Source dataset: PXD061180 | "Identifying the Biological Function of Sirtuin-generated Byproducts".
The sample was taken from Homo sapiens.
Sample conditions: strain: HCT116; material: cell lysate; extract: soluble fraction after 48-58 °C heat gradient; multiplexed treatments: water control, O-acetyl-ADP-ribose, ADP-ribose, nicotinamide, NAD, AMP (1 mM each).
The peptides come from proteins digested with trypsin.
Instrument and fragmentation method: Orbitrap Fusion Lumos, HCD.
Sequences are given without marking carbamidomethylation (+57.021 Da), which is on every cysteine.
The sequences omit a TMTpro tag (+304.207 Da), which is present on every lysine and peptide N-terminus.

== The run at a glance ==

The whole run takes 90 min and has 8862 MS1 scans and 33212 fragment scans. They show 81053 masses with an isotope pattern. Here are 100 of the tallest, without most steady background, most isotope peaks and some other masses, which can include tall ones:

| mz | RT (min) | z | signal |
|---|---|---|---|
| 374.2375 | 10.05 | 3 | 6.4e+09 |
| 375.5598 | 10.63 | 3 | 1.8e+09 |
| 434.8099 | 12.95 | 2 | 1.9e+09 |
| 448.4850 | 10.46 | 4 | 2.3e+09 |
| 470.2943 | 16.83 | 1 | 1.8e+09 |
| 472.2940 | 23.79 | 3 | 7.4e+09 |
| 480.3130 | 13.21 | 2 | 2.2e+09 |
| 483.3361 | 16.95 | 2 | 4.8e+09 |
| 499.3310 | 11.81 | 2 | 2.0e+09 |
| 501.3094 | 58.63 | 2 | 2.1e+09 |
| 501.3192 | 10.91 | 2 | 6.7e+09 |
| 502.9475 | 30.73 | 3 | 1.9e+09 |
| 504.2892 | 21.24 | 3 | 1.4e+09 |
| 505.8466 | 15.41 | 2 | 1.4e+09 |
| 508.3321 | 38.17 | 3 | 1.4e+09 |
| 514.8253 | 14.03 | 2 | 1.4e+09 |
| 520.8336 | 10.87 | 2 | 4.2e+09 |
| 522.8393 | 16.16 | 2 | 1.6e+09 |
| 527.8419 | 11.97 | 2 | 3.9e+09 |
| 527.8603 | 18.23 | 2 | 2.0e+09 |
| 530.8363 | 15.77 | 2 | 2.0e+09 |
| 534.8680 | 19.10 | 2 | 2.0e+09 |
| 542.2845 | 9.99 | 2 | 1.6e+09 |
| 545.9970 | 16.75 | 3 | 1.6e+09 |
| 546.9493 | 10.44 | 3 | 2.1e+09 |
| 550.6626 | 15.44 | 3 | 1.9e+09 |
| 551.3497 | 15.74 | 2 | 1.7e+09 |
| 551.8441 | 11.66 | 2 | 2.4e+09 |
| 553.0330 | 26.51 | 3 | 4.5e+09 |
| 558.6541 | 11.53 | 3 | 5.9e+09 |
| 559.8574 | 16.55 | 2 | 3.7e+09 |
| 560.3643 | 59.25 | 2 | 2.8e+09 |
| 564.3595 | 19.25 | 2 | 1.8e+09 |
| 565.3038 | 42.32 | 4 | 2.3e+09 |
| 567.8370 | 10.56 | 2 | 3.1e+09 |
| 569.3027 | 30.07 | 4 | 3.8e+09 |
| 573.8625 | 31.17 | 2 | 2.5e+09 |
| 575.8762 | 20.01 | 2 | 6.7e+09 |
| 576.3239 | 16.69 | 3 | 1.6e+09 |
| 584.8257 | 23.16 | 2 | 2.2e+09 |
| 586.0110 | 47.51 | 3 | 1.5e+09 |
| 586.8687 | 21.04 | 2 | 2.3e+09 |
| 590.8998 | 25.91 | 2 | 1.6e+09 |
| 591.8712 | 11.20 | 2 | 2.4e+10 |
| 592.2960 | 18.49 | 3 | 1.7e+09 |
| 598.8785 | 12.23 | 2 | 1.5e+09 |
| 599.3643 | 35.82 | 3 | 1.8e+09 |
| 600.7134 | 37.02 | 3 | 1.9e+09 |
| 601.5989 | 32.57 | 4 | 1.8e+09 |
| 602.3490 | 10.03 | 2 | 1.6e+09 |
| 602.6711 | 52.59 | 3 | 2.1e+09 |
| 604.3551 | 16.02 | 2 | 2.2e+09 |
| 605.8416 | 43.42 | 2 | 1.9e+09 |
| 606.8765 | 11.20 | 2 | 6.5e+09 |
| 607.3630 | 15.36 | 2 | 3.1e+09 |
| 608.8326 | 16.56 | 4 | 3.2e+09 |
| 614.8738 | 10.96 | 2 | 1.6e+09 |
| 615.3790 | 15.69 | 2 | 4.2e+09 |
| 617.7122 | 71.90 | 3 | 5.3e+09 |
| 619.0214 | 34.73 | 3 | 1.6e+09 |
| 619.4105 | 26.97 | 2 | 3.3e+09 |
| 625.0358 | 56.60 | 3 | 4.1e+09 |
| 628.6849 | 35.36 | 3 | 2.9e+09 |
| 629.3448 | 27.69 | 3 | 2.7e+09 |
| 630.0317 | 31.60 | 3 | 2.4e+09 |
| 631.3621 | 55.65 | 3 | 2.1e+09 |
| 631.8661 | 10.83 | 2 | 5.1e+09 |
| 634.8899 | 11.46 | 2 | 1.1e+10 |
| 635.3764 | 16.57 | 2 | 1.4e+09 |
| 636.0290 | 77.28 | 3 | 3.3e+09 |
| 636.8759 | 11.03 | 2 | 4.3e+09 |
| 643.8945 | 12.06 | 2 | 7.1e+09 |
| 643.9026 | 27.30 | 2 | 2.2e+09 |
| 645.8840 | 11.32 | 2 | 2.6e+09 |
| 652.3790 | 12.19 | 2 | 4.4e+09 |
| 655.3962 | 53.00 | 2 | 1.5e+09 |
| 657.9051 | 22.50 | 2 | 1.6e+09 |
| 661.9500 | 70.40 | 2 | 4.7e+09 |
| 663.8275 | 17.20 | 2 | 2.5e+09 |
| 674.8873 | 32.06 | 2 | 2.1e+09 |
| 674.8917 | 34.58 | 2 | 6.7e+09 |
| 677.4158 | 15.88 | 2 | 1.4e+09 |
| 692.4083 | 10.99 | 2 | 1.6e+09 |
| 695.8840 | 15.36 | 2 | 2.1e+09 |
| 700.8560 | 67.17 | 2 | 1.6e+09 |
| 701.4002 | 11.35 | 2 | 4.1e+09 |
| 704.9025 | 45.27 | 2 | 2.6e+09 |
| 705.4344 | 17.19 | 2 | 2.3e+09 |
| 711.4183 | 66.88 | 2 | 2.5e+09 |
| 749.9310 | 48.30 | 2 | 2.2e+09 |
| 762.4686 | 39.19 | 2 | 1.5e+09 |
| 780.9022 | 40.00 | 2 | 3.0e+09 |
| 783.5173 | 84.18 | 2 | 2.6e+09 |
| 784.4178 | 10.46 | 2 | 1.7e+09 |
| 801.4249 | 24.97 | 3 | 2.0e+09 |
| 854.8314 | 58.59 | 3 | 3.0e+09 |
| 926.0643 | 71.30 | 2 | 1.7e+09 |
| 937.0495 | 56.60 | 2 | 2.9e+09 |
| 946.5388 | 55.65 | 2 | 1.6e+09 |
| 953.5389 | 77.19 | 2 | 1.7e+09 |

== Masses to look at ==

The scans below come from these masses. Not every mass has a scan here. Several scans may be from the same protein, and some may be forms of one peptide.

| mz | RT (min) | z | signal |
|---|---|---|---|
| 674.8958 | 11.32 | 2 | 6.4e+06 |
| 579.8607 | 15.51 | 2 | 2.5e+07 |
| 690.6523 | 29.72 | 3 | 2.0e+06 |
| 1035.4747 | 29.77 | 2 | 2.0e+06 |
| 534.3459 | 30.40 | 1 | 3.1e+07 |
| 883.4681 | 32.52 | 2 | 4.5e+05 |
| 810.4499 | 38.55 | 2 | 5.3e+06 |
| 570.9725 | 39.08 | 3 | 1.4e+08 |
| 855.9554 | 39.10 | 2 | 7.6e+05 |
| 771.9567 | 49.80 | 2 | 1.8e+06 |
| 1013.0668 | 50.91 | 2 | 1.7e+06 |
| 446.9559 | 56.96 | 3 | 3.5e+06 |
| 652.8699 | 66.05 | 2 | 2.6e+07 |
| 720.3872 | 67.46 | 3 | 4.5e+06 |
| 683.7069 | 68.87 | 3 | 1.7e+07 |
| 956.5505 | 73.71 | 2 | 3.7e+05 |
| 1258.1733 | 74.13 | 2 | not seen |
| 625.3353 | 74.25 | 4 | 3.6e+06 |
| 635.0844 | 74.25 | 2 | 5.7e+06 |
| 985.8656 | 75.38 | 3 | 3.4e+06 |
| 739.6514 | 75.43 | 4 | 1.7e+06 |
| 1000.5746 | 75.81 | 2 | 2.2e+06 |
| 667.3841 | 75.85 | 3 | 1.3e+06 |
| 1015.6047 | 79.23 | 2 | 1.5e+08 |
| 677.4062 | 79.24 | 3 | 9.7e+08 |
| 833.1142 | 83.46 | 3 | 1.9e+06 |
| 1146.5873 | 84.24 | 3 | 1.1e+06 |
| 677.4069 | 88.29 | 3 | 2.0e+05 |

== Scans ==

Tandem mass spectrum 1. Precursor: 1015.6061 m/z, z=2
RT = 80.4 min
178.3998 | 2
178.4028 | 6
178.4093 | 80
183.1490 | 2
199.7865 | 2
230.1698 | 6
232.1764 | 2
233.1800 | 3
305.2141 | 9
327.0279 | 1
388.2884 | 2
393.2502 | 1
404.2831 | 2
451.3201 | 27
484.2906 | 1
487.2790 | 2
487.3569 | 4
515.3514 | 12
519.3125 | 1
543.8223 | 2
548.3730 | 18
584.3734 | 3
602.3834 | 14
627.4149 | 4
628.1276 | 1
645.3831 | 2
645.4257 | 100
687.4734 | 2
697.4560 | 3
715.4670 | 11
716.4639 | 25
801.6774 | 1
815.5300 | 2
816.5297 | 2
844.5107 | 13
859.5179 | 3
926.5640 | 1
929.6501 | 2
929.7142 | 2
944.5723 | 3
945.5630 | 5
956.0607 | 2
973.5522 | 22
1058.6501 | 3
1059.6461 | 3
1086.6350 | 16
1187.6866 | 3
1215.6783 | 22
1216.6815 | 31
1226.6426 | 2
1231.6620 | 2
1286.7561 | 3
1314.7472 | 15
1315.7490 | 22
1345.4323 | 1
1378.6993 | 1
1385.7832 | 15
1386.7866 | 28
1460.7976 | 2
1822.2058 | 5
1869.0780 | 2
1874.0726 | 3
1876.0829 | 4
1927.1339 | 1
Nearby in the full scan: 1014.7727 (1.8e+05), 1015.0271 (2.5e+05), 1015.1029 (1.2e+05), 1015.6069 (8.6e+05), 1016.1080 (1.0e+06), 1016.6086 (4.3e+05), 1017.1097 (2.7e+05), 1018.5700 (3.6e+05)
Marked peaks: 451.32 -> y1, 548.37 -> y2, 645.43 -> y3, 716.46 -> y4, 815.53 -> y5, 944.57 -> y6, 1315.75 -> y9, 515.35 -> b2, 602.38 -> b3, 715.47 -> b4, 844.51 -> b5, 973.55 -> b6, 1086.64 -> b7, 1215.68 -> b8, 1314.75 -> b9, 1385.78 -> b10, 627.41 -> y3-H2O, 926.56 -> y6-H2O, 584.37 -> b3-H2O, 697.46 -> b4-H2O, 487.36 -> a2, 687.47 -> a4, 945.56 -> a6, 1187.69 -> a8, 1286.76 -> a9, 305.21 -> intact tag, 1216.68 -> b8 isotope
Best candidate: PLSIEEIEVAPPK, 0.99

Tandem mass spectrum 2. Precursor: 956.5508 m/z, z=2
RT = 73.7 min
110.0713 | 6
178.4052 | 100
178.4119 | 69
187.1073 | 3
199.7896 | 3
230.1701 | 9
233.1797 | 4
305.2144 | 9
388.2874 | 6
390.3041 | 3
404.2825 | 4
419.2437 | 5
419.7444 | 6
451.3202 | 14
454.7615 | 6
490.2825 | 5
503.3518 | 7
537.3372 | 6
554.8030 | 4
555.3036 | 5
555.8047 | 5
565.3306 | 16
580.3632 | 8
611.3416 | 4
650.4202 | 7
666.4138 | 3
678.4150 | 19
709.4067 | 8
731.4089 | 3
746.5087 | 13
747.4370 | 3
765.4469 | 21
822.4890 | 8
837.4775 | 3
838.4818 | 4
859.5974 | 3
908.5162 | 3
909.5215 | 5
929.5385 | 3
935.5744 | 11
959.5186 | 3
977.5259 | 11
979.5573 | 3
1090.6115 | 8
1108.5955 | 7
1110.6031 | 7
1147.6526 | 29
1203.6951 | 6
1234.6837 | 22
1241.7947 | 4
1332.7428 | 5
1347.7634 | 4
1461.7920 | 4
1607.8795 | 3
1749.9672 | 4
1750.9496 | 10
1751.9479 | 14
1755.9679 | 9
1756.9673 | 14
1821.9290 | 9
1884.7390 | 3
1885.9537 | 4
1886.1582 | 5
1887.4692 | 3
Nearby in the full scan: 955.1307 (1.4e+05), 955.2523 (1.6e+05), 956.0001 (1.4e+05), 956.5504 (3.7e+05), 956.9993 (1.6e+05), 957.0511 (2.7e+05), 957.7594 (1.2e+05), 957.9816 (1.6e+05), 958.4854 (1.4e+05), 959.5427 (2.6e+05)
Marked peaks: 451.32 -> y1, 580.36 -> y2, 709.41 -> y3, 822.49 -> y4, 935.57 -> y5, 1147.65 -> y7, 1234.68 -> y8, 1347.76 -> y9, 565.33 -> b2, 678.42 -> b3, 765.45 -> b4, 977.53 -> b6, 1090.61 -> b7, 1203.70 -> b8, 1332.74 -> b9, 1461.79 -> b10, 747.44 -> b4-H2O, 959.52 -> b6-H2O, 537.34 -> a2, 650.42 -> a3, 305.21 -> intact tag
Best candidate: PYLSPDILEEK, 0.99

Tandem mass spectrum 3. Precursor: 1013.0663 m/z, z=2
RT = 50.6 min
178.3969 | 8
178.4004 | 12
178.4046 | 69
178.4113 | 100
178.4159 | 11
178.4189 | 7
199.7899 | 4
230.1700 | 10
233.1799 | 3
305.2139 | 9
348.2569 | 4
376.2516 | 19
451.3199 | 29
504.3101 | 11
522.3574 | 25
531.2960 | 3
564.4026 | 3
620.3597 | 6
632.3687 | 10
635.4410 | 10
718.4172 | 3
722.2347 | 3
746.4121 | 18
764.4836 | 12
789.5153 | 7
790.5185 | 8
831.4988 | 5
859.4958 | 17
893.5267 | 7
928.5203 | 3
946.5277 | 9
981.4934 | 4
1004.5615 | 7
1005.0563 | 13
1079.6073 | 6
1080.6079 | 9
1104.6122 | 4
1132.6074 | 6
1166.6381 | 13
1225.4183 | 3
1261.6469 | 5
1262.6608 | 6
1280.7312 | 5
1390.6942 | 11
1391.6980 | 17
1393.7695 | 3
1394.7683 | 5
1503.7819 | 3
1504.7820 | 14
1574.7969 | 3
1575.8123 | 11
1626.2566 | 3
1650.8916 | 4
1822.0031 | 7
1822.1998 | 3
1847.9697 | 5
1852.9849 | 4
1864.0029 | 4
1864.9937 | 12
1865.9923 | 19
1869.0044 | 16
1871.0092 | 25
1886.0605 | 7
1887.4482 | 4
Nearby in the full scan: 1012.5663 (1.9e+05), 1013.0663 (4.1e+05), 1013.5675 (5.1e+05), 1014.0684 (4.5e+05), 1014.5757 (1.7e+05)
Marked peaks: 451.32 -> y1, 522.36 -> y2, 635.44 -> y3, 764.48 -> y4, 893.53 -> y5, 1079.61 -> y6, 1166.64 -> y7, 1393.77 -> y9, 376.25 -> b1, 504.31 -> b2, 632.37 -> b3, 746.41 -> b4, 859.50 -> b5, 946.53 -> b6, 1132.61 -> b7, 1261.65 -> b8, 1390.69 -> b9, 1503.78 -> b10, 531.30 -> y6-H2O^2+, 928.52 -> b6-H2O, 348.26 -> a1, 718.42 -> a4, 831.50 -> a5, 1104.61 -> a7, 1004.56 -> prec-NH3^2+, 305.21 -> intact tag, 1005.06 -> prec-NH3^2+ isotope, 1262.66 -> b8 isotope, 1391.70 -> b9 isotope, 1394.77 -> y9 isotope
Best candidate: AQQNLSWEEIAK, 0.99

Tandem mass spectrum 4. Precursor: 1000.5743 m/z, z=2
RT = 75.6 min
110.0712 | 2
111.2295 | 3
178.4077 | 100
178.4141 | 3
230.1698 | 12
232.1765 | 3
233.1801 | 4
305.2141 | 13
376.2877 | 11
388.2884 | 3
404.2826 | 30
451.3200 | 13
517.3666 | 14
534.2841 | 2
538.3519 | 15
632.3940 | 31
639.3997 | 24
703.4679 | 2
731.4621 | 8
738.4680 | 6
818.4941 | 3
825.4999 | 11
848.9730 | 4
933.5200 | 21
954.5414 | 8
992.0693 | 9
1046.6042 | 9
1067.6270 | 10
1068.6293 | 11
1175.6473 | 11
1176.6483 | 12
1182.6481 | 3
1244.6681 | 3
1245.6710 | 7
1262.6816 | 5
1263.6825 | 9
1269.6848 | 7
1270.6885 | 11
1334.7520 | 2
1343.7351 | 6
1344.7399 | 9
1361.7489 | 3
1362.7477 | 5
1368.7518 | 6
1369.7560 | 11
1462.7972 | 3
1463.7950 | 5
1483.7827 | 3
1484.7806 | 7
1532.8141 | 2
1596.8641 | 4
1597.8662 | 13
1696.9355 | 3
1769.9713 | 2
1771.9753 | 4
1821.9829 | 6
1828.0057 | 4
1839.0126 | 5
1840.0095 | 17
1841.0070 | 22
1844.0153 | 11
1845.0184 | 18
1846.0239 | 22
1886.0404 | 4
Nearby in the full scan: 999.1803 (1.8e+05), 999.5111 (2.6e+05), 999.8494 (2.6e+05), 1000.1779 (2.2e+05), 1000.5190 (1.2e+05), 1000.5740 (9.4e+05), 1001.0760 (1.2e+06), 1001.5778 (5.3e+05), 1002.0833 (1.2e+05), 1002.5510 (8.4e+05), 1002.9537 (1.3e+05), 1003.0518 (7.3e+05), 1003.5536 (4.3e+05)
Marked peaks: 451.32 -> y1, 538.35 -> y2, 639.40 -> y3, 738.47 -> y4, 825.50 -> y5, 954.54 -> y6, 1067.63 -> y7, 1182.65 -> y8, 1269.68 -> y9, 1368.75 -> y10, 1483.78 -> y11, 1596.86 -> y12, 404.28 -> b1, 517.37 -> b2, 632.39 -> b3, 731.46 -> b4, 818.49 -> b5, 933.52 -> b6, 1046.60 -> b7, 1175.65 -> b8, 1262.68 -> b9, 1361.75 -> b10, 1462.80 -> b11, 1244.67 -> b9-H2O, 1343.74 -> b10-H2O, 376.29 -> a1, 703.47 -> a4, 992.07 -> prec-NH3^2+, 305.21 -> intact tag, 1068.63 -> y7 isotope, 1176.65 -> b8 isotope, 1270.69 -> y9 isotope, 1344.74 -> b10-H2O isotope, 1362.75 -> b10 isotope
Best candidate: VLDVSDLESVTSK, 0.99

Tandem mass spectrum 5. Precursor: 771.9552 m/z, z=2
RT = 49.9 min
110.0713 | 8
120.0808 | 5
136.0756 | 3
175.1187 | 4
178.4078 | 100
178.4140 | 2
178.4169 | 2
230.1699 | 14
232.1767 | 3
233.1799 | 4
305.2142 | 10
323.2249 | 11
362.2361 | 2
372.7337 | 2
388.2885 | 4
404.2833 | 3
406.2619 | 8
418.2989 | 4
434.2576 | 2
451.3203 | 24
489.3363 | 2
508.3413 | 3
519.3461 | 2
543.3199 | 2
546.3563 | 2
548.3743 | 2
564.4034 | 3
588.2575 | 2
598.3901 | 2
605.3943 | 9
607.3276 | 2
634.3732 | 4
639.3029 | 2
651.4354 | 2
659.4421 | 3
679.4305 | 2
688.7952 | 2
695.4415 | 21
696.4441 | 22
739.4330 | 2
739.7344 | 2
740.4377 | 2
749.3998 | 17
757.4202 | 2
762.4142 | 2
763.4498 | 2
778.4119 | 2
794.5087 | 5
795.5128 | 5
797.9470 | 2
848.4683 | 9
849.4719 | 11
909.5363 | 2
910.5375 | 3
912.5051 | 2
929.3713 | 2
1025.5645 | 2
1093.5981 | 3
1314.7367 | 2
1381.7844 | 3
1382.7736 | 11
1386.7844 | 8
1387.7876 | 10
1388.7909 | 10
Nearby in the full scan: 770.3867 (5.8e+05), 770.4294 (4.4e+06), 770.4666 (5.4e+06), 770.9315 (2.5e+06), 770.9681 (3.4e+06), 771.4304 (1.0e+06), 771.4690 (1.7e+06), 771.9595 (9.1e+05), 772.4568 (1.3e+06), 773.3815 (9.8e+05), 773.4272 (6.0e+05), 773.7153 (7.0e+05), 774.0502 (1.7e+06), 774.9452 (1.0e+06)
Marked peaks: 451.32 -> y1, 598.39 -> y2, 695.44 -> y3, 794.51 -> y4, 909.54 -> y5, 406.26 -> b1, 519.35 -> b2, 634.37 -> b3, 749.40 -> b4, 848.47 -> b5, 120.08 -> immonium F, 305.21 -> intact tag, 910.54 -> y5 isotope
Best candidate: TIDDVPFK, 0.99

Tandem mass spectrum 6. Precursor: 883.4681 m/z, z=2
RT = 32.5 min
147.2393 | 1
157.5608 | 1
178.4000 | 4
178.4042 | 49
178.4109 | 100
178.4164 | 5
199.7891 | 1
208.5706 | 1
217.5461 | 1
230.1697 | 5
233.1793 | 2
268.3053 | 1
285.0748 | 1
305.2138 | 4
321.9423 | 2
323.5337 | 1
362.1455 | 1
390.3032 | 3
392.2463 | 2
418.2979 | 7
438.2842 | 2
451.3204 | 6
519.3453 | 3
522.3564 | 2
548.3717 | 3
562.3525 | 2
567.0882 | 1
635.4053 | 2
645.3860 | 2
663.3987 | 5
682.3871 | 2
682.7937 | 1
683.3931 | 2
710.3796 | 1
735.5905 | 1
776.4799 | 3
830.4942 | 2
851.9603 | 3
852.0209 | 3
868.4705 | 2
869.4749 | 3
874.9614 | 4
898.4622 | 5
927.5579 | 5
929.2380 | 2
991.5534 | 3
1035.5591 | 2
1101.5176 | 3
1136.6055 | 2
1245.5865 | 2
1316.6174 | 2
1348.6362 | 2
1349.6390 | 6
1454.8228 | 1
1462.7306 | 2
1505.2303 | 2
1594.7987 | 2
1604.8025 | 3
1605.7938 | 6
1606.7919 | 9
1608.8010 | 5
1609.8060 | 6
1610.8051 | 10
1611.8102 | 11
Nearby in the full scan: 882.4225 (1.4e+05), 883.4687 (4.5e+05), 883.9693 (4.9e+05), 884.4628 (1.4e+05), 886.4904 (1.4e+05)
Marked peaks: 451.32 -> y1, 522.36 -> y2, 682.39 -> y3, 898.46 -> y5, 1348.64 -> y9, 418.30 -> b1, 519.35 -> b2, 868.47 -> b5, 390.30 -> a1, 874.96 -> prec-NH3^2+, 305.21 -> intact tag
Best candidate: ITFSDSECAK, 0.80

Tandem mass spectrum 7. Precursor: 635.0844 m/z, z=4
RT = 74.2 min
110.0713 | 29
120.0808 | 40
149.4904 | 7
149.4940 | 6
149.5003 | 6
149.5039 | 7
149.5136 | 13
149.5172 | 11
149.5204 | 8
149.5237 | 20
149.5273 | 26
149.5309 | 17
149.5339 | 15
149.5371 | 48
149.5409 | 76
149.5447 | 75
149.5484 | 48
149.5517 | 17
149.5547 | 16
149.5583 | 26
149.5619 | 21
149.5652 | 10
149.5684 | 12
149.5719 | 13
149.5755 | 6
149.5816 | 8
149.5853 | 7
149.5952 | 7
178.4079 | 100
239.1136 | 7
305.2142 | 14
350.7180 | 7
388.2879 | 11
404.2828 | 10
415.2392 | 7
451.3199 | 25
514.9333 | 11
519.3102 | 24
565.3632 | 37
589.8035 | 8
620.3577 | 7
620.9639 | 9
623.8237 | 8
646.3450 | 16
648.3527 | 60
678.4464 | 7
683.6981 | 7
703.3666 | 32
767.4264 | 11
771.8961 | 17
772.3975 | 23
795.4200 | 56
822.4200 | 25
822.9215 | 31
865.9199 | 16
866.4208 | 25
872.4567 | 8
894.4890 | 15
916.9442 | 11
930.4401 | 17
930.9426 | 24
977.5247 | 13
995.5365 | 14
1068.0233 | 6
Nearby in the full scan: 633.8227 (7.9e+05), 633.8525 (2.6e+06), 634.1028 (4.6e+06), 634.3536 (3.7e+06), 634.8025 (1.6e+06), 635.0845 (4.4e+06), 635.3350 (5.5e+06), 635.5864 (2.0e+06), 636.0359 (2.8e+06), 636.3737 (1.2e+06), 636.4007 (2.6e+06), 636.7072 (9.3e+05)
Marked peaks: 451.32 -> y1, 565.36 -> y2, 678.45 -> y3, 589.80 -> y7^2+, 646.35 -> y8^2+, 703.37 -> y9^2+, 771.90 -> y10^2+, 514.93 -> y10^3+, 822.42 -> y11^2+, 404.28 -> b1, 519.31 -> b2, 648.35 -> b3, 795.42 -> b4, 894.49 -> b5, 995.54 -> b6, 623.82 -> b8^2+, 865.92 -> b12^2+, 930.44 -> b13^2+, 977.52 -> b6-H2O, 620.36 -> a3, 767.43 -> a4, 110.07 -> immonium H, 120.08 -> immonium F, 305.21 -> intact tag, 772.40 -> y10^2+ isotope, 822.92 -> y11^2+ isotope, 866.42 -> b12^2+ isotope, 930.94 -> b13^2+ isotope
Best candidate: VDEFVTHNLSFDEINK, carrying a sodium ion in place of a proton (+21.982 Da) at an undetermined site, 0.90

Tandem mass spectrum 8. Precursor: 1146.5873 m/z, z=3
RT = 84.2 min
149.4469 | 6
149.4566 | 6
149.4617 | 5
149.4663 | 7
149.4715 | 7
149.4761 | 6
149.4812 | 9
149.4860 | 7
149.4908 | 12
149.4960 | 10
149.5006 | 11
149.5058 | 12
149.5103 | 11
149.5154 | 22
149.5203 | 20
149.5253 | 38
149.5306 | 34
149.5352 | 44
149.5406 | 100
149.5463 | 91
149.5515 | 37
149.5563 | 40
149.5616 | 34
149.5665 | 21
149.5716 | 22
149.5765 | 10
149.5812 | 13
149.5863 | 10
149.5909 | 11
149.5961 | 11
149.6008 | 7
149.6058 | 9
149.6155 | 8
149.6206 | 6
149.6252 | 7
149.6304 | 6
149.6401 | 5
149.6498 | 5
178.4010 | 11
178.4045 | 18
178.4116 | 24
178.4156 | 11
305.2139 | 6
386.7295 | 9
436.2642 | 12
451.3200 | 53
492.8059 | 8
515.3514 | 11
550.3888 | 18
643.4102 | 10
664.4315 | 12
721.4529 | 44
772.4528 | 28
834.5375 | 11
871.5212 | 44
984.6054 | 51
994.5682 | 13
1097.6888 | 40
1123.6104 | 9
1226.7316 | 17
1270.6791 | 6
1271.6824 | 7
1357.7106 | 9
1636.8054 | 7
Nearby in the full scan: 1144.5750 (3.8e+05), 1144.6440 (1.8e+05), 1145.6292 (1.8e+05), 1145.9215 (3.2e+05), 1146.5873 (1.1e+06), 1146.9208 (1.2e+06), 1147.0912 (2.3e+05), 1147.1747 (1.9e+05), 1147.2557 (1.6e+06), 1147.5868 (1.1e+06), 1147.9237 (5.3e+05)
Marked peaks: 451.32 -> y1, 550.39 -> y2, 664.43 -> y3, 721.45 -> y4, 834.54 -> y5, 994.57 -> y6, 1123.61 -> y7, 1270.68 -> y8, 1357.71 -> y9, 515.35 -> b2, 643.41 -> b3, 772.45 -> b4, 871.52 -> b5, 984.61 -> b6, 1097.69 -> b7, 1226.73 -> b8, 305.21 -> intact tag, 1271.68 -> y8 isotope
Best candidate: PIQEVLIEM[Oxidation]TDGGVDYSFECIGNVK, 0.99

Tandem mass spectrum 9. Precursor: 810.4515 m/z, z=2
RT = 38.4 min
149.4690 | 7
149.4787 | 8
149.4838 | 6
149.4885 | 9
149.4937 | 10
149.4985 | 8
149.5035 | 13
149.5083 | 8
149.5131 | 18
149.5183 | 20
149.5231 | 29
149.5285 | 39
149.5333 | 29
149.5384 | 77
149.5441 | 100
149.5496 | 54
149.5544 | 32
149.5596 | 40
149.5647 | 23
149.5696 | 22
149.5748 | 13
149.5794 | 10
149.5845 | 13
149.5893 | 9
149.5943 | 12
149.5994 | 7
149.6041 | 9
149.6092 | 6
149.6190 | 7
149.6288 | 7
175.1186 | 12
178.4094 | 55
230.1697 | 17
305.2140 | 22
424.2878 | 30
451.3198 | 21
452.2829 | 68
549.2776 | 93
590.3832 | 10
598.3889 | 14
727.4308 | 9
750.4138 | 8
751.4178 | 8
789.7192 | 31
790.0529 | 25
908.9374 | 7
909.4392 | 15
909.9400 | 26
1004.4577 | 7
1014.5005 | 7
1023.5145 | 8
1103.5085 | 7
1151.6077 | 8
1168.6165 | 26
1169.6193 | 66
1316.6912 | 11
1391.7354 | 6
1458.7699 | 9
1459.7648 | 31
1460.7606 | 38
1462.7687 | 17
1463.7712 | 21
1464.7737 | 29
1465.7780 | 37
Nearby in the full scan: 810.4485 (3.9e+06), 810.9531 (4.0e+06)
Marked peaks: 451.32 -> y1, 598.39 -> y2, 727.43 -> y3, 1168.62 -> y7, 452.28 -> b1, 424.29 -> a1, 305.21 -> intact tag
Best candidate: FPSQEEFK, 0.90

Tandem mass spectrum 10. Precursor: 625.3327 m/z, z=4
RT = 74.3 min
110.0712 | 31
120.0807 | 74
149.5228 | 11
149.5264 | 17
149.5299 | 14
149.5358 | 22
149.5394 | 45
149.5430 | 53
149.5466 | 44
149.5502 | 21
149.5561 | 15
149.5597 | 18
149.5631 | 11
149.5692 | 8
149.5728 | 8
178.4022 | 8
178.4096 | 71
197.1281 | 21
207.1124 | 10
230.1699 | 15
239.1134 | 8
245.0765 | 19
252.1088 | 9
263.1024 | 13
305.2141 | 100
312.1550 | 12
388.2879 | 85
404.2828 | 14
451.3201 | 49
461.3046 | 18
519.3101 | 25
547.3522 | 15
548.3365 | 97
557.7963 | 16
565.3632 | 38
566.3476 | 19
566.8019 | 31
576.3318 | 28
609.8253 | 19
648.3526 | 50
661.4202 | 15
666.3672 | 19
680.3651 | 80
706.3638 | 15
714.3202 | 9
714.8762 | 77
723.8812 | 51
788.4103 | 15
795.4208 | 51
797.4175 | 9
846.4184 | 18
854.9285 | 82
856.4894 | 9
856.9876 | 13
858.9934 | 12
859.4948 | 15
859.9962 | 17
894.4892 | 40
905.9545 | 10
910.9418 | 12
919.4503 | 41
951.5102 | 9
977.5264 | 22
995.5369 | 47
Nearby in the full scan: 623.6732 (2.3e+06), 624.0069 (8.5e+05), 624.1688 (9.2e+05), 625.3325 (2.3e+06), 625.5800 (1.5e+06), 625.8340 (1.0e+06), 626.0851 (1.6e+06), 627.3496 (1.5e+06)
Against scan 7, this peptide measures about 39.01 Da lighter. The peaks in common include that scan's b1, b2, b3, b4, b5, b6 and y1.
Marked peaks: 451.32 -> y1, 548.34 -> y2, 661.42 -> y3, 404.28 -> b1, 519.31 -> b2, 648.35 -> b3, 795.42 -> b4, 894.49 -> b5, 995.54 -> b6, 566.80 -> b7^2+, 680.37 -> b9^2+, 723.88 -> b10^2+, 797.42 -> b11^2+, 854.93 -> b12^2+, 919.45 -> b13^2+, 977.53 -> b6-H2O, 557.80 -> b7-H2O^2+, 714.88 -> b10-H2O^2+, 788.41 -> b11-H2O^2+, 846.42 -> b12-NH3^2+, 910.94 -> b13-NH3^2+, 239.11 -> int(TH), 245.08 -> int(DE), 252.11 -> int(HN), 263.10 -> int(FD), 110.07 -> immonium H, 120.08 -> immonium F, 305.21 -> intact tag
Best candidate: VDEFVTHNLSFDEIN[Ammonia-loss]K, 0.60

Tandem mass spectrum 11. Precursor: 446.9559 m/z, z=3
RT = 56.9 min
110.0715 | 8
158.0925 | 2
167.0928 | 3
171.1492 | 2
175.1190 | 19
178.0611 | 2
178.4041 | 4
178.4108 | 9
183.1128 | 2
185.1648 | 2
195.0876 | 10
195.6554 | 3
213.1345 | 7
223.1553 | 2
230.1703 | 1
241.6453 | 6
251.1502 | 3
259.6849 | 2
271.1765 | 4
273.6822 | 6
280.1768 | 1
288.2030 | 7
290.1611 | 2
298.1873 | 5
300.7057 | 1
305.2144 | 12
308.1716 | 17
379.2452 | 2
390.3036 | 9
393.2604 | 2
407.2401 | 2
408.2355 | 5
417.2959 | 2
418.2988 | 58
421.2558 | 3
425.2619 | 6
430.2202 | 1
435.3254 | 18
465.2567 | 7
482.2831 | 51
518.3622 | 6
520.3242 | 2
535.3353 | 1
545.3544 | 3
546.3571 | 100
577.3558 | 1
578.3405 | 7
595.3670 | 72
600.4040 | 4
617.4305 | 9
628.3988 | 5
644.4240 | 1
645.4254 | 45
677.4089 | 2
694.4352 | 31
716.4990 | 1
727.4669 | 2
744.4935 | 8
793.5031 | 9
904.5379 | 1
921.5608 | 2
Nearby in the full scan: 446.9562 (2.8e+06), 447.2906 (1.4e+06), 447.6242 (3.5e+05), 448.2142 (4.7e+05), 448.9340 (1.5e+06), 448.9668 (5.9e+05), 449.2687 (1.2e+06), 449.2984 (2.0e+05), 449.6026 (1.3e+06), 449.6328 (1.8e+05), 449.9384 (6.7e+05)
Marked peaks: 175.12 -> y1, 288.20 -> y2, 425.26 -> y3, 213.13 -> y3^2+, 482.28 -> y4, 241.65 -> y4^2+, 595.37 -> y5, 298.19 -> y5^2+, 694.44 -> y6, 793.50 -> y7, 921.56 -> y8, 418.30 -> b1, 546.36 -> b2, 645.43 -> b3, 744.49 -> b4, 158.09 -> y1-NH3, 271.18 -> y2-NH3, 408.24 -> y3-NH3, 465.26 -> y4-NH3, 578.34 -> y5-NH3, 677.41 -> y6-NH3, 904.54 -> y8-NH3, 628.40 -> b3-NH3, 727.47 -> b4-NH3, 390.30 -> a1, 518.36 -> a2, 617.43 -> a3, 716.50 -> a4, 167.09 -> int(GH-CO), 195.09 -> int(GH), 223.16 -> int(HL-CO), 251.15 -> int(HL), 308.17 -> int(LGH), 407.24 -> int(VLGH), 421.26 -> int(LGHL), 110.07 -> immonium H, 305.21 -> intact tag
Best candidate: LQVVLGHLR, 0.99

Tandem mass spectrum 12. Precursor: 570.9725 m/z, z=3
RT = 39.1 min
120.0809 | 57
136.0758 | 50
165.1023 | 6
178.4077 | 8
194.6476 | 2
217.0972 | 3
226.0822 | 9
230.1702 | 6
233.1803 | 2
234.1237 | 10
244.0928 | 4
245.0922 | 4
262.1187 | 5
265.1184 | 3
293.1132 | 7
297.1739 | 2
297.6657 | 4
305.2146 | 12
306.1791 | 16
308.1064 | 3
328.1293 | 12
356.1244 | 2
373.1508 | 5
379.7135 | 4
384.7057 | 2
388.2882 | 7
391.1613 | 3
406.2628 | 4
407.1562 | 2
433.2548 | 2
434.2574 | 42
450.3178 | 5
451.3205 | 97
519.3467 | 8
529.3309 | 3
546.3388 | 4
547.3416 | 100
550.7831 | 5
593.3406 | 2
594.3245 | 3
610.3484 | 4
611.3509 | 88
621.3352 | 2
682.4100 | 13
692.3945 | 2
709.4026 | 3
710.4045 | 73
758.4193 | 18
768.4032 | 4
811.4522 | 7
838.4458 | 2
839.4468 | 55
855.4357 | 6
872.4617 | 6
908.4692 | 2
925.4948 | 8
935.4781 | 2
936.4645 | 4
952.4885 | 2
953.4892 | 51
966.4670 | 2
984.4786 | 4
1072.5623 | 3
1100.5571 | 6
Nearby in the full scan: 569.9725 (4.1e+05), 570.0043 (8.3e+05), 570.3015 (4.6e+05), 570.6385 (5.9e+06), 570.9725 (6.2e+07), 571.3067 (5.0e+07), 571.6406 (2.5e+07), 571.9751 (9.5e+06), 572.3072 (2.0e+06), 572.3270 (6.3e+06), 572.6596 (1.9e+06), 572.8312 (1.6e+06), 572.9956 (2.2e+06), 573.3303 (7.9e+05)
Marked peaks: 451.32 -> y1, 611.35 -> y2, 306.18 -> y2^2+, 758.42 -> y3, 379.71 -> y3^2+, 872.46 -> y4, 434.26 -> b1, 547.34 -> b2, 710.40 -> b3, 839.45 -> b4, 953.49 -> b5, 1100.56 -> b6, 593.34 -> y2-H2O, 594.32 -> y2-NH3, 297.67 -> y2-NH3^2+, 855.44 -> y4-NH3, 984.48 -> y5-NH3, 529.33 -> b2-H2O, 692.39 -> b3-H2O, 935.48 -> b5-H2O, 936.46 -> b5-NH3, 406.26 -> a1, 519.35 -> a2, 682.41 -> a3, 811.45 -> a4, 925.49 -> a5, 1072.56 -> a6, 226.08 -> int(EN-H2O), 234.12 -> int(NF-CO), 244.09 -> int(EN), 262.12 -> int(NF), 265.12 -> int(YE-CO), 293.11 -> int(YE), 308.11 -> int(FC), 373.15 -> int(ENF-H2O), 391.16 -> int(ENF), 407.16 -> int(YEN), 120.08 -> immonium F, 136.08 -> immonium Y, 305.21 -> intact tag
Best candidate: ELYENFCK, 0.99

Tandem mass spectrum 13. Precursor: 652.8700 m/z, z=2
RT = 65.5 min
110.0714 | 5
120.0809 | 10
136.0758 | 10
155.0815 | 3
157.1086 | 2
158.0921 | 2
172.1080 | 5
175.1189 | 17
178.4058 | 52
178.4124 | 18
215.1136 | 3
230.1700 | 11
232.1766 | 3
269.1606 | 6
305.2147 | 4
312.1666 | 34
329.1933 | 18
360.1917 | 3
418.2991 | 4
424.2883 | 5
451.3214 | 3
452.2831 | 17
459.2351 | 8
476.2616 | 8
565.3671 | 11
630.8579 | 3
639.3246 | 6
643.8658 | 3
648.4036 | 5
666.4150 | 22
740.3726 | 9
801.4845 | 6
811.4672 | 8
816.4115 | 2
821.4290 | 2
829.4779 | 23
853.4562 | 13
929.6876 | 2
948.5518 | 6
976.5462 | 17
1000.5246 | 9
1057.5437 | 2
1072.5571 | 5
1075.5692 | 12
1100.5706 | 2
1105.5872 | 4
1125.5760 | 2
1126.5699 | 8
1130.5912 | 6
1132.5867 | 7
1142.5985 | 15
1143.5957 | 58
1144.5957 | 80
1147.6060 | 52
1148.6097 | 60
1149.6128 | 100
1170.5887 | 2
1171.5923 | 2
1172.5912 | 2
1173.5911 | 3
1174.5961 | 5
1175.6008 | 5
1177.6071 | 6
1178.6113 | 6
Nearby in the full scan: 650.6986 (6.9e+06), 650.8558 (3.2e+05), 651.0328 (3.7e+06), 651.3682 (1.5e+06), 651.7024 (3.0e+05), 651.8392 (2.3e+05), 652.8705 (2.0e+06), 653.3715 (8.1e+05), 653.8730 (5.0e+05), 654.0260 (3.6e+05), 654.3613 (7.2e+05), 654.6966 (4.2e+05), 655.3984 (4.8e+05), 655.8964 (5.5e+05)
Marked peaks: 175.12 -> y1, 329.19 -> y3, 476.26 -> y4, 639.32 -> y5, 740.37 -> y6, 853.46 -> y7, 452.28 -> b1, 565.37 -> b2, 666.42 -> b3, 829.48 -> b4, 976.55 -> b5, 157.11 -> y1-H2O, 158.09 -> y1-NH3, 215.11 -> y2-NH3, 312.17 -> y3-NH3, 459.24 -> y4-NH3, 648.40 -> b3-H2O, 811.47 -> b4-H2O, 424.29 -> a1, 801.48 -> a4, 948.55 -> a5, 643.87 -> prec-H2O^2+, 120.08 -> immonium F, 136.08 -> immonium Y, 305.21 -> intact tag
Best candidate: FLTYFPGR, 0.99

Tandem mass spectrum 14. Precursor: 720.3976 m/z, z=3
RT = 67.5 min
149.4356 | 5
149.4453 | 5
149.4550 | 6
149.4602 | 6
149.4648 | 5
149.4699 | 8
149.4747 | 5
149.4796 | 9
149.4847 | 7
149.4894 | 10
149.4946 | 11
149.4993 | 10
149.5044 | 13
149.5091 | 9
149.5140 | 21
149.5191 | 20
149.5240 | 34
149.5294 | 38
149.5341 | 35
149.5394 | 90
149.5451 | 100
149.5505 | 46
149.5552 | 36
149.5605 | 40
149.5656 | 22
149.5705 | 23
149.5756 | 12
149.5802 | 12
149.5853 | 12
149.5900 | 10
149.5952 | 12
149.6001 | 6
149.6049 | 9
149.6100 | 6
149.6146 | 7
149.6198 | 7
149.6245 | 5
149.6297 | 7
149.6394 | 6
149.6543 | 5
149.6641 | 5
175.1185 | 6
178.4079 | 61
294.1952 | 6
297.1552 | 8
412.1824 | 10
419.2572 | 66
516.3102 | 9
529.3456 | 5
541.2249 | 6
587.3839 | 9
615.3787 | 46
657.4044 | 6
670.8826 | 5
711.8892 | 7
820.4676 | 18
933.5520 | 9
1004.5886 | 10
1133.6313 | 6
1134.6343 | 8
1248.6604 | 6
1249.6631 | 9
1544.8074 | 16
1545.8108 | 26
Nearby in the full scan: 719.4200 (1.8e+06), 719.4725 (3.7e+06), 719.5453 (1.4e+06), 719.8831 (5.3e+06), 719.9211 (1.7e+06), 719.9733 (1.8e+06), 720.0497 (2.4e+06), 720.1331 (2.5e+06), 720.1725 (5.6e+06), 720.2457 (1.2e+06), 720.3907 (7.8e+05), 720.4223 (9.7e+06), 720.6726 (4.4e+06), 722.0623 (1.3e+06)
Marked peaks: 175.12 -> y1, 529.35 -> y4, 657.40 -> y5, 820.47 -> y6, 933.55 -> y7, 1004.59 -> y8, 1133.63 -> y9, 1248.66 -> y10, 1544.81 -> y13, 419.26 -> b1, 516.31 -> b2, 615.38 -> b3, 587.38 -> a3, 1134.63 -> y9 isotope, 1249.66 -> y10 isotope, 1545.81 -> y13 isotope
Best candidate: NPVPAQDEALYQQLLR, 0.99

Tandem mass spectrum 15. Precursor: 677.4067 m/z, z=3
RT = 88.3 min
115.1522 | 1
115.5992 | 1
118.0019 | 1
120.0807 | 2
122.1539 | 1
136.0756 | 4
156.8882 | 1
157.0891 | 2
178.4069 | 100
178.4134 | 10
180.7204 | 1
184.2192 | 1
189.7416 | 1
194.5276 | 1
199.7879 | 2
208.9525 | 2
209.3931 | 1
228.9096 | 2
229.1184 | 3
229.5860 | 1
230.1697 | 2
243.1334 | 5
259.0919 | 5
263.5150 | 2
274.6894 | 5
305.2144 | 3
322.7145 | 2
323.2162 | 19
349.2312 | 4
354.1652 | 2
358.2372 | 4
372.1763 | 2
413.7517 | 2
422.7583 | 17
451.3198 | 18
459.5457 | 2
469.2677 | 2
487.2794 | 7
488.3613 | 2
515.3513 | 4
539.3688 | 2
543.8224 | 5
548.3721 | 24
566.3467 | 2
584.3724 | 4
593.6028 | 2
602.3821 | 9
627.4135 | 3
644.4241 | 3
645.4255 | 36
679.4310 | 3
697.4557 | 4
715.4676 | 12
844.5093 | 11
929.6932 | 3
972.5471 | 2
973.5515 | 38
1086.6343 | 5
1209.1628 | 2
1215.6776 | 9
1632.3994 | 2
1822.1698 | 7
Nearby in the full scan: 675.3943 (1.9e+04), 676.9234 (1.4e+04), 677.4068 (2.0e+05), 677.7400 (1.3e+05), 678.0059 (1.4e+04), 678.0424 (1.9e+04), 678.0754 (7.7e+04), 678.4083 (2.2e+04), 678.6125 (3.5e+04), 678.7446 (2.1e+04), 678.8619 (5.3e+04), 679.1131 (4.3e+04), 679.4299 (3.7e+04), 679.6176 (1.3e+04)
Same neutral mass as scan 1, at another charge, but 8 min later. Shared peaks include scan 1's b4, b5, b6, b7, b8, y1, y2 and y3.
Marked peaks: 451.32 -> y1, 548.37 -> y2, 274.69 -> y2^2+, 645.43 -> y3, 323.22 -> y3^2+, 515.35 -> b2, 602.38 -> b3, 715.47 -> b4, 844.51 -> b5, 973.55 -> b6, 1086.63 -> b7, 1215.68 -> b8, 627.41 -> y3-H2O, 584.37 -> b3-H2O, 697.46 -> b4-H2O, 229.12 -> int(EV), 243.13 -> int(IE), 259.09 -> int(EE), 354.17 -> int(IEE-H2O), 372.18 -> int(IEE), 305.21 -> intact tag
Best candidate: PLSIEEIEVAPPK, 0.99

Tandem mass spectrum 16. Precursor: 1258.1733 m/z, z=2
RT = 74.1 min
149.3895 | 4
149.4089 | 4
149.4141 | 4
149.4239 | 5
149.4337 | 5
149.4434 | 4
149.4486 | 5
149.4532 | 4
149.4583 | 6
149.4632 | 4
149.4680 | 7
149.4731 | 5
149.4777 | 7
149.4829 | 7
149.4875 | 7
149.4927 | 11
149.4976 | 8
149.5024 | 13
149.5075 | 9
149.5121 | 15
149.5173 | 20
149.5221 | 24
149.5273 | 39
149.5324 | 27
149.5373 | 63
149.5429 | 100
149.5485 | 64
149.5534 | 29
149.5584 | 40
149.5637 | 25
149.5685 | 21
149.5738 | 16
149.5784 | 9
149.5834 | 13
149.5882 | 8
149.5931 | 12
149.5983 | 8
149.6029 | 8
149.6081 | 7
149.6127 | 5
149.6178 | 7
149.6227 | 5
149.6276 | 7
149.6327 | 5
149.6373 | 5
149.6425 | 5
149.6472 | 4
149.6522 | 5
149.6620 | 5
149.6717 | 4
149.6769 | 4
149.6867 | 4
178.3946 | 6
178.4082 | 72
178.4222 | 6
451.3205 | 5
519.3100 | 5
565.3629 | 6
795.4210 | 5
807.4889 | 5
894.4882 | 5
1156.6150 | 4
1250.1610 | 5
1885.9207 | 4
Compared with scan 7, this peptide measures about 21.98 Da lighter. Recurring here: scan 7's b2, b4, b5, y1 and y2.
Marked peaks: 451.32 -> y1, 565.36 -> y2, 807.49 -> y4, 1156.62 -> y7, 519.31 -> b2, 795.42 -> b4, 894.49 -> b5
Best candidate: VDEFVTHNLSFDEINK, 0.90

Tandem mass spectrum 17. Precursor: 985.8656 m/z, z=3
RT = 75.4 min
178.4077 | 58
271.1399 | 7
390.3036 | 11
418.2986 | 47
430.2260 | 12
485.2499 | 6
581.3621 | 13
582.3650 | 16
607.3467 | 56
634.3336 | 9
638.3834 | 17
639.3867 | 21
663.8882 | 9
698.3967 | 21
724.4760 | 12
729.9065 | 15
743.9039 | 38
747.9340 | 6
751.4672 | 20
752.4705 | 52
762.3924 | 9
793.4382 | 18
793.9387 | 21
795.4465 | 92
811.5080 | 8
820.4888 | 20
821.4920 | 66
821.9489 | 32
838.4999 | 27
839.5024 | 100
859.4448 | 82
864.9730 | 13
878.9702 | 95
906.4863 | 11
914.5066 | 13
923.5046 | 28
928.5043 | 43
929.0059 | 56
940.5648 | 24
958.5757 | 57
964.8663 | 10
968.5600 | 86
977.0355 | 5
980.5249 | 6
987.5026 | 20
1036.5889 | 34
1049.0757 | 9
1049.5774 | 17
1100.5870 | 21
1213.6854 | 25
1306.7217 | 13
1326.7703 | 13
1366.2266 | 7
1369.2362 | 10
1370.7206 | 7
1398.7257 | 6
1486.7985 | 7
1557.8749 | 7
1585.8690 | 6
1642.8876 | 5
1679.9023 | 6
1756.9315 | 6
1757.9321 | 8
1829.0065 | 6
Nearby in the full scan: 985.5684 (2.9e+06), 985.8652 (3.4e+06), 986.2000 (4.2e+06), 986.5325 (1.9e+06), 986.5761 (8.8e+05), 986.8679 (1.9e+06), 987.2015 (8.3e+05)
Marked peaks: 634.33 -> y6, 762.39 -> y8, 859.44 -> y9, 430.23 -> y9^2+, 987.50 -> y10, 1100.59 -> y11, 1370.72 -> y14, 418.30 -> b1, 1213.69 -> b8, 607.35 -> b8^2+, 1326.77 -> b9, 663.89 -> b9^2+, 1486.80 -> b10, 743.90 -> b10^2+, 1585.87 -> b11, 793.44 -> b11^2+, 1642.89 -> b12, 821.95 -> b12^2+, 1756.93 -> b13, 878.97 -> b13^2+, 928.50 -> b14^2+, 1049.08 -> b16^2+, 698.40 -> y8-CH4SO, 795.45 -> y9-CH4SO, 923.50 -> y10-CH4SO, 1036.59 -> y11-CH4SO, 1306.72 -> y14-CH4SO, 390.30 -> a1, 1557.87 -> a11, 271.14 -> int(VGN), 793.94 -> b11^2+ isotope, 929.01 -> b14^2+ isotope, 1049.58 -> b16^2+ isotope, 1757.93 -> b13 isotope
Best candidate: LRPEQLGDICVGNVLQPGAGAIM[Oxidation]AR, 0.99

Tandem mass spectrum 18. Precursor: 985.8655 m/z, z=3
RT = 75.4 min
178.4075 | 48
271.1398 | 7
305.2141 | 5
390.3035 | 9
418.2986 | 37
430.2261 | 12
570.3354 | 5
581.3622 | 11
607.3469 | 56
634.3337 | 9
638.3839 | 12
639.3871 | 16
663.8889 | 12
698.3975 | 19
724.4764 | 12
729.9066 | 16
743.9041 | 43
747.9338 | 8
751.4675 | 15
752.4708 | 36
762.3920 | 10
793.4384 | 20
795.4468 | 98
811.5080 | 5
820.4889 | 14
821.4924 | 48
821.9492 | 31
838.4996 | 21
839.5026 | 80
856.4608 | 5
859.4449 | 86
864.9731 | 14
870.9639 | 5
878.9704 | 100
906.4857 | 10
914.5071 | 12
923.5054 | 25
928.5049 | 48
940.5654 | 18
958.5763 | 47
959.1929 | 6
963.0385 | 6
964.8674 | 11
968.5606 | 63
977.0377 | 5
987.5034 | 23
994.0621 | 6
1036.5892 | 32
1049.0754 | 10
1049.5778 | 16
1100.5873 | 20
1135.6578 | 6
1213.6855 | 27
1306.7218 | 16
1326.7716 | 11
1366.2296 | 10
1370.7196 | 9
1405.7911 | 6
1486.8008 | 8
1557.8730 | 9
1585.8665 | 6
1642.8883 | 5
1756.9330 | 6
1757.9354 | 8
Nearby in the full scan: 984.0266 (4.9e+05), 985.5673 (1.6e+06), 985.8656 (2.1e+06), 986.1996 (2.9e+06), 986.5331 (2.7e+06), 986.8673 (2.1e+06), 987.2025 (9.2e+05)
Same precursor as scan 17 and at about the same time. Shared peaks include scan 17's b16^2+, y6, y8, y9, y9^2+, y10, y11 and y14.
Marked peaks: 634.33 -> y6, 762.39 -> y8, 859.44 -> y9, 430.23 -> y9^2+, 987.50 -> y10, 1100.59 -> y11, 1370.72 -> y14, 418.30 -> b1, 1213.69 -> b8, 607.35 -> b8^2+, 1326.77 -> b9, 663.89 -> b9^2+, 1486.80 -> b10, 743.90 -> b10^2+, 1585.87 -> b11, 793.44 -> b11^2+, 1642.89 -> b12, 821.95 -> b12^2+, 1756.93 -> b13, 878.97 -> b13^2+, 928.50 -> b14^2+, 1049.08 -> b16^2+, 570.34 -> y6-CH4SO, 698.40 -> y8-CH4SO, 795.45 -> y9-CH4SO, 923.51 -> y10-CH4SO, 1036.59 -> y11-CH4SO, 1135.66 -> y12-CH4SO, 1306.72 -> y14-CH4SO, 1405.79 -> y15-CH4SO, 390.30 -> a1, 1557.87 -> a11, 271.14 -> int(VGN), 305.21 -> intact tag, 1049.58 -> b16^2+ isotope, 1757.94 -> b13 isotope
Best candidate: LRPEQLGDICVGNVLQPGAGAIM[Oxidation]AR, 0.99

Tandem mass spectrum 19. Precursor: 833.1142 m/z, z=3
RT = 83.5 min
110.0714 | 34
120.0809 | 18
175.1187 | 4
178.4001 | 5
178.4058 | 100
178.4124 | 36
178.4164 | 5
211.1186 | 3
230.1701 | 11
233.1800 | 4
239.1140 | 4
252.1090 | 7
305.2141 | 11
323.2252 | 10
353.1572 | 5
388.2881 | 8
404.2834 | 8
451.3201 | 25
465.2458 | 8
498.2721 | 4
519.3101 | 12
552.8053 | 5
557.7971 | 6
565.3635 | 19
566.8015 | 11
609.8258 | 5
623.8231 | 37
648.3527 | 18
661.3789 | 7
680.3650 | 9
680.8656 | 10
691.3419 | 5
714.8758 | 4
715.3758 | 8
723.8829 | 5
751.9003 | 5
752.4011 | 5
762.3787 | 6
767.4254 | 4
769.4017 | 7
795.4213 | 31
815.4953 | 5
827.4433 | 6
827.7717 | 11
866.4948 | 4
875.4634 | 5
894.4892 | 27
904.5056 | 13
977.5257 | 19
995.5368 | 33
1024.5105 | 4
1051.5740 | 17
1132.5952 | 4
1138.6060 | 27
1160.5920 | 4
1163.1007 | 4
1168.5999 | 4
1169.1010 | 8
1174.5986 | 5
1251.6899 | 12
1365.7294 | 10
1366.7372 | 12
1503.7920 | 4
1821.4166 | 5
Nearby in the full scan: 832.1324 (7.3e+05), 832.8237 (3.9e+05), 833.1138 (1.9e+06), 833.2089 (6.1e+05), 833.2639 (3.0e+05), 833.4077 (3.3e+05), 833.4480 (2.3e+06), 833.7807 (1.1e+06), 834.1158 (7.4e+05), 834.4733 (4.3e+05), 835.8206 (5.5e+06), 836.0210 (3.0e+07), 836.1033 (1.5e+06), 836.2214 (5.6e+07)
Against scan 16, this peptide measures about 18.01 Da lighter. The peaks in common include that scan's b2, b4, b5, y1 and y2. Shifted by that mass: scan 16's y7 to 1138.61.
Marked peaks: 451.32 -> y1, 565.36 -> y2, 904.51 -> y5, 1051.57 -> y6, 1138.61 -> y7, 1251.69 -> y8, 1365.73 -> y9, 751.90 -> y10^2+, 404.28 -> b1, 519.31 -> b2, 648.35 -> b3, 795.42 -> b4, 894.49 -> b5, 995.54 -> b6, 1132.60 -> b7, 566.80 -> b7^2+, 623.82 -> b8^2+, 680.37 -> b9^2+, 723.88 -> b10^2+, 977.53 -> b6-H2O, 557.80 -> b7-H2O^2+, 714.88 -> b10-H2O^2+, 767.43 -> a4, 866.49 -> a5, 827.44 -> prec-NH3^3+, 211.12 -> int(TH-CO), 239.11 -> int(TH), 252.11 -> int(HN), 353.16 -> int(THN), 110.07 -> immonium H, 120.08 -> immonium F, 305.21 -> intact tag, 680.87 -> b9^2+ isotope, 752.40 -> y10^2+ isotope, 827.77 -> prec-NH3^3+ isotope, 1366.74 -> y9 isotope
Best candidate: VDEFVTHNLSFD[Dehydrated]EINK, 0.50; VDEFVTHNLSFDE[Dehydrated]INK, 0.35

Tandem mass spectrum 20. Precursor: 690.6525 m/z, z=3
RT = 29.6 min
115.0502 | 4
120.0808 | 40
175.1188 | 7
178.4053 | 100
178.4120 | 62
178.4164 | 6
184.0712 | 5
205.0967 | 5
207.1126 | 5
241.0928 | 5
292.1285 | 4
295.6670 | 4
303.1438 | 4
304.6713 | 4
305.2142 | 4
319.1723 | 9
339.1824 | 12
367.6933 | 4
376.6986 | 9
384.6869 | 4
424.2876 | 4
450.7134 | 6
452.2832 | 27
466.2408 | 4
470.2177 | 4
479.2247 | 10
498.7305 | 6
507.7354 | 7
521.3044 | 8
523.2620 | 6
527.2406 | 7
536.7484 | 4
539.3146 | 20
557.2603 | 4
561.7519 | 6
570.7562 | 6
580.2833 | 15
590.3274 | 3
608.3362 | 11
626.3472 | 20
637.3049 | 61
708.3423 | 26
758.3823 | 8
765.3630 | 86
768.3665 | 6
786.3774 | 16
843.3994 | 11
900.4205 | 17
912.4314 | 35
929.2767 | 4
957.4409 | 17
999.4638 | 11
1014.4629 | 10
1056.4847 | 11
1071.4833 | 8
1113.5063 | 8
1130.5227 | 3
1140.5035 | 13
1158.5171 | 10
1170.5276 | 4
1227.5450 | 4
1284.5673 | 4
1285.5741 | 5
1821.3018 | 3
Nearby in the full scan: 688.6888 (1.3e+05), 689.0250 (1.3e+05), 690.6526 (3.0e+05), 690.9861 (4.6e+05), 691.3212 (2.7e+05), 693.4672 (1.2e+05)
Marked peaks: 175.12 -> y1, 319.17 -> y3, 466.24 -> y4, 523.26 -> y5, 580.28 -> y6, 637.30 -> y7, 708.34 -> y8, 765.36 -> y9, 912.43 -> y10, 999.46 -> y11, 1056.48 -> y12, 1113.51 -> y13, 557.26 -> y13^2+, 1170.53 -> y14, 1227.55 -> y15, 1284.57 -> y16, 452.28 -> b1, 539.31 -> b2, 626.35 -> b3, 786.38 -> b4, 843.40 -> b5, 900.42 -> b6, 957.44 -> b7, 1014.46 -> b8, 1071.48 -> b9, 1158.52 -> b10, 521.30 -> b2-H2O, 608.34 -> b3-H2O, 768.37 -> b4-H2O, 1140.50 -> b10-H2O, 424.29 -> a1, 758.38 -> a4, 1130.52 -> a10, 115.05 -> int(GG), 205.10 -> int(FG), 292.13 -> int(GSF), 120.08 -> immonium F, 305.21 -> intact tag, 1285.57 -> y16 isotope
Best candidate: FSSCGGGGGSFGAGGGFGSR, 0.99

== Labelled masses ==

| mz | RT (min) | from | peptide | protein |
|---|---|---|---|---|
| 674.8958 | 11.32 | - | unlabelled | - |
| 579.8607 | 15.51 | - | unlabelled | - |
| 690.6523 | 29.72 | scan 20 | FSSCGGGGGSFGAGGGFGSR | KRT1 (or a close relative), a contaminant |
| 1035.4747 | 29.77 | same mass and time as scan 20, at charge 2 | FSSCGGGGGSFGAGGGFGSR | KRT1 (or a close relative), a contaminant |
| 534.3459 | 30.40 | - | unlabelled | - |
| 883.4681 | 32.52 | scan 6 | ITFSDSECAK (uncertain) | RBM39, if the peptide is right |
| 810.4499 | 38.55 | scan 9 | FPSQEEFK | COQ5 |
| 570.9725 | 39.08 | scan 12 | ELYENFCK | ATL3 |
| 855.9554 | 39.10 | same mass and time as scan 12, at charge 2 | ELYENFCK | ATL3 |
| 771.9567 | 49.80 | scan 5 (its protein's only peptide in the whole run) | TIDDVPFK | FNIP1 (rests on one peptide) |
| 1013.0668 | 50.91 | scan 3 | AQQNLSWEEIAK | COQ5 |
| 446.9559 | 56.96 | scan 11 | LQVVLGHLR | ACAA1 |
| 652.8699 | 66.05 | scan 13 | FLTYFPGR | CDK11B (or a close relative) |
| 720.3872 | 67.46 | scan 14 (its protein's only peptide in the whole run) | NPVPAQDEALYQQLLR | CLIC3 (rests on one peptide) |
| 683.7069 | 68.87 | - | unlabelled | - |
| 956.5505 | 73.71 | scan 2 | PYLSPDILEEK | ATL3 |
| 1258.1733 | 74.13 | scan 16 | VDEFVTHNLSFDEINK | ADH5 |
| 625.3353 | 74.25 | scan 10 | VDEFVTHNLSFDEIN[Ammonia-loss]K (uncertain) | ADH5, if the peptide is right |
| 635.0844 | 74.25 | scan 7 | VDEFVTHNLSFDEINK and a sodium ion in place of a proton (+21.982 Da), position not fixed by the fragments | ADH5 |
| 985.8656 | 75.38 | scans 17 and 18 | LRPEQLGDICVGNVLQPGAGAIM[Oxidation]AR | ACAA1 |
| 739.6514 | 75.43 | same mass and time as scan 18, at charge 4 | LRPEQLGDICVGNVLQPGAGAIM[Oxidation]AR | ACAA1 |
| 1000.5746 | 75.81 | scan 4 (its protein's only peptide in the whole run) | VLDVSDLESVTSK | SSH3 (rests on one peptide) |
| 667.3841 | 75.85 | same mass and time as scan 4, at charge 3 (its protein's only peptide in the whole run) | VLDVSDLESVTSK | SSH3 (rests on one peptide) |
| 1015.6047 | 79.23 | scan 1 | PLSIEEIEVAPPK | ADH5 |
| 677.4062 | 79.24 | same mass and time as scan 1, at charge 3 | PLSIEEIEVAPPK | ADH5 |
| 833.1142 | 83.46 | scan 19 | VDEFVTHNLSFD[Dehydrated]EINK (site uncertain) | ADH5 |
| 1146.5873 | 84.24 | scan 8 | PIQEVLIEM[Oxidation]TDGGVDYSFECIGNVK | ADH5 |
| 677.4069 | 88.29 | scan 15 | PLSIEEIEVAPPK | ADH5 |

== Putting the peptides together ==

- Scans 1, 7, 8, 15, 16 and 19: 3 peptides of Alcohol dehydrogenase class-3 (ADH5, P11766). These scans cover residues 19-31, 249-273 and 342-357 of its 374 residues. Scan 10 may belong here too.
- Scans 2 and 12: 2 peptides of Atlastin-3 (ATL3, Q6DD88). These scans cover residues 376-386 and 423-430 of its 541 residues.
- Scans 3 and 9: 2 peptides of 2-methoxy-6-polyprenyl-1,4-benzoquinol methylase, mitochondrial (COQ5, Q5HYK3). These scans cover residues 142-153 and 291-298 of its 327 residues.
- Scans 11, 17 and 18: 2 peptides of 3-ketoacyl-CoA thiolase, peroxisomal (ACAA1, P09110). These scans cover residues 4-12 and 78-102 of its 424 residues.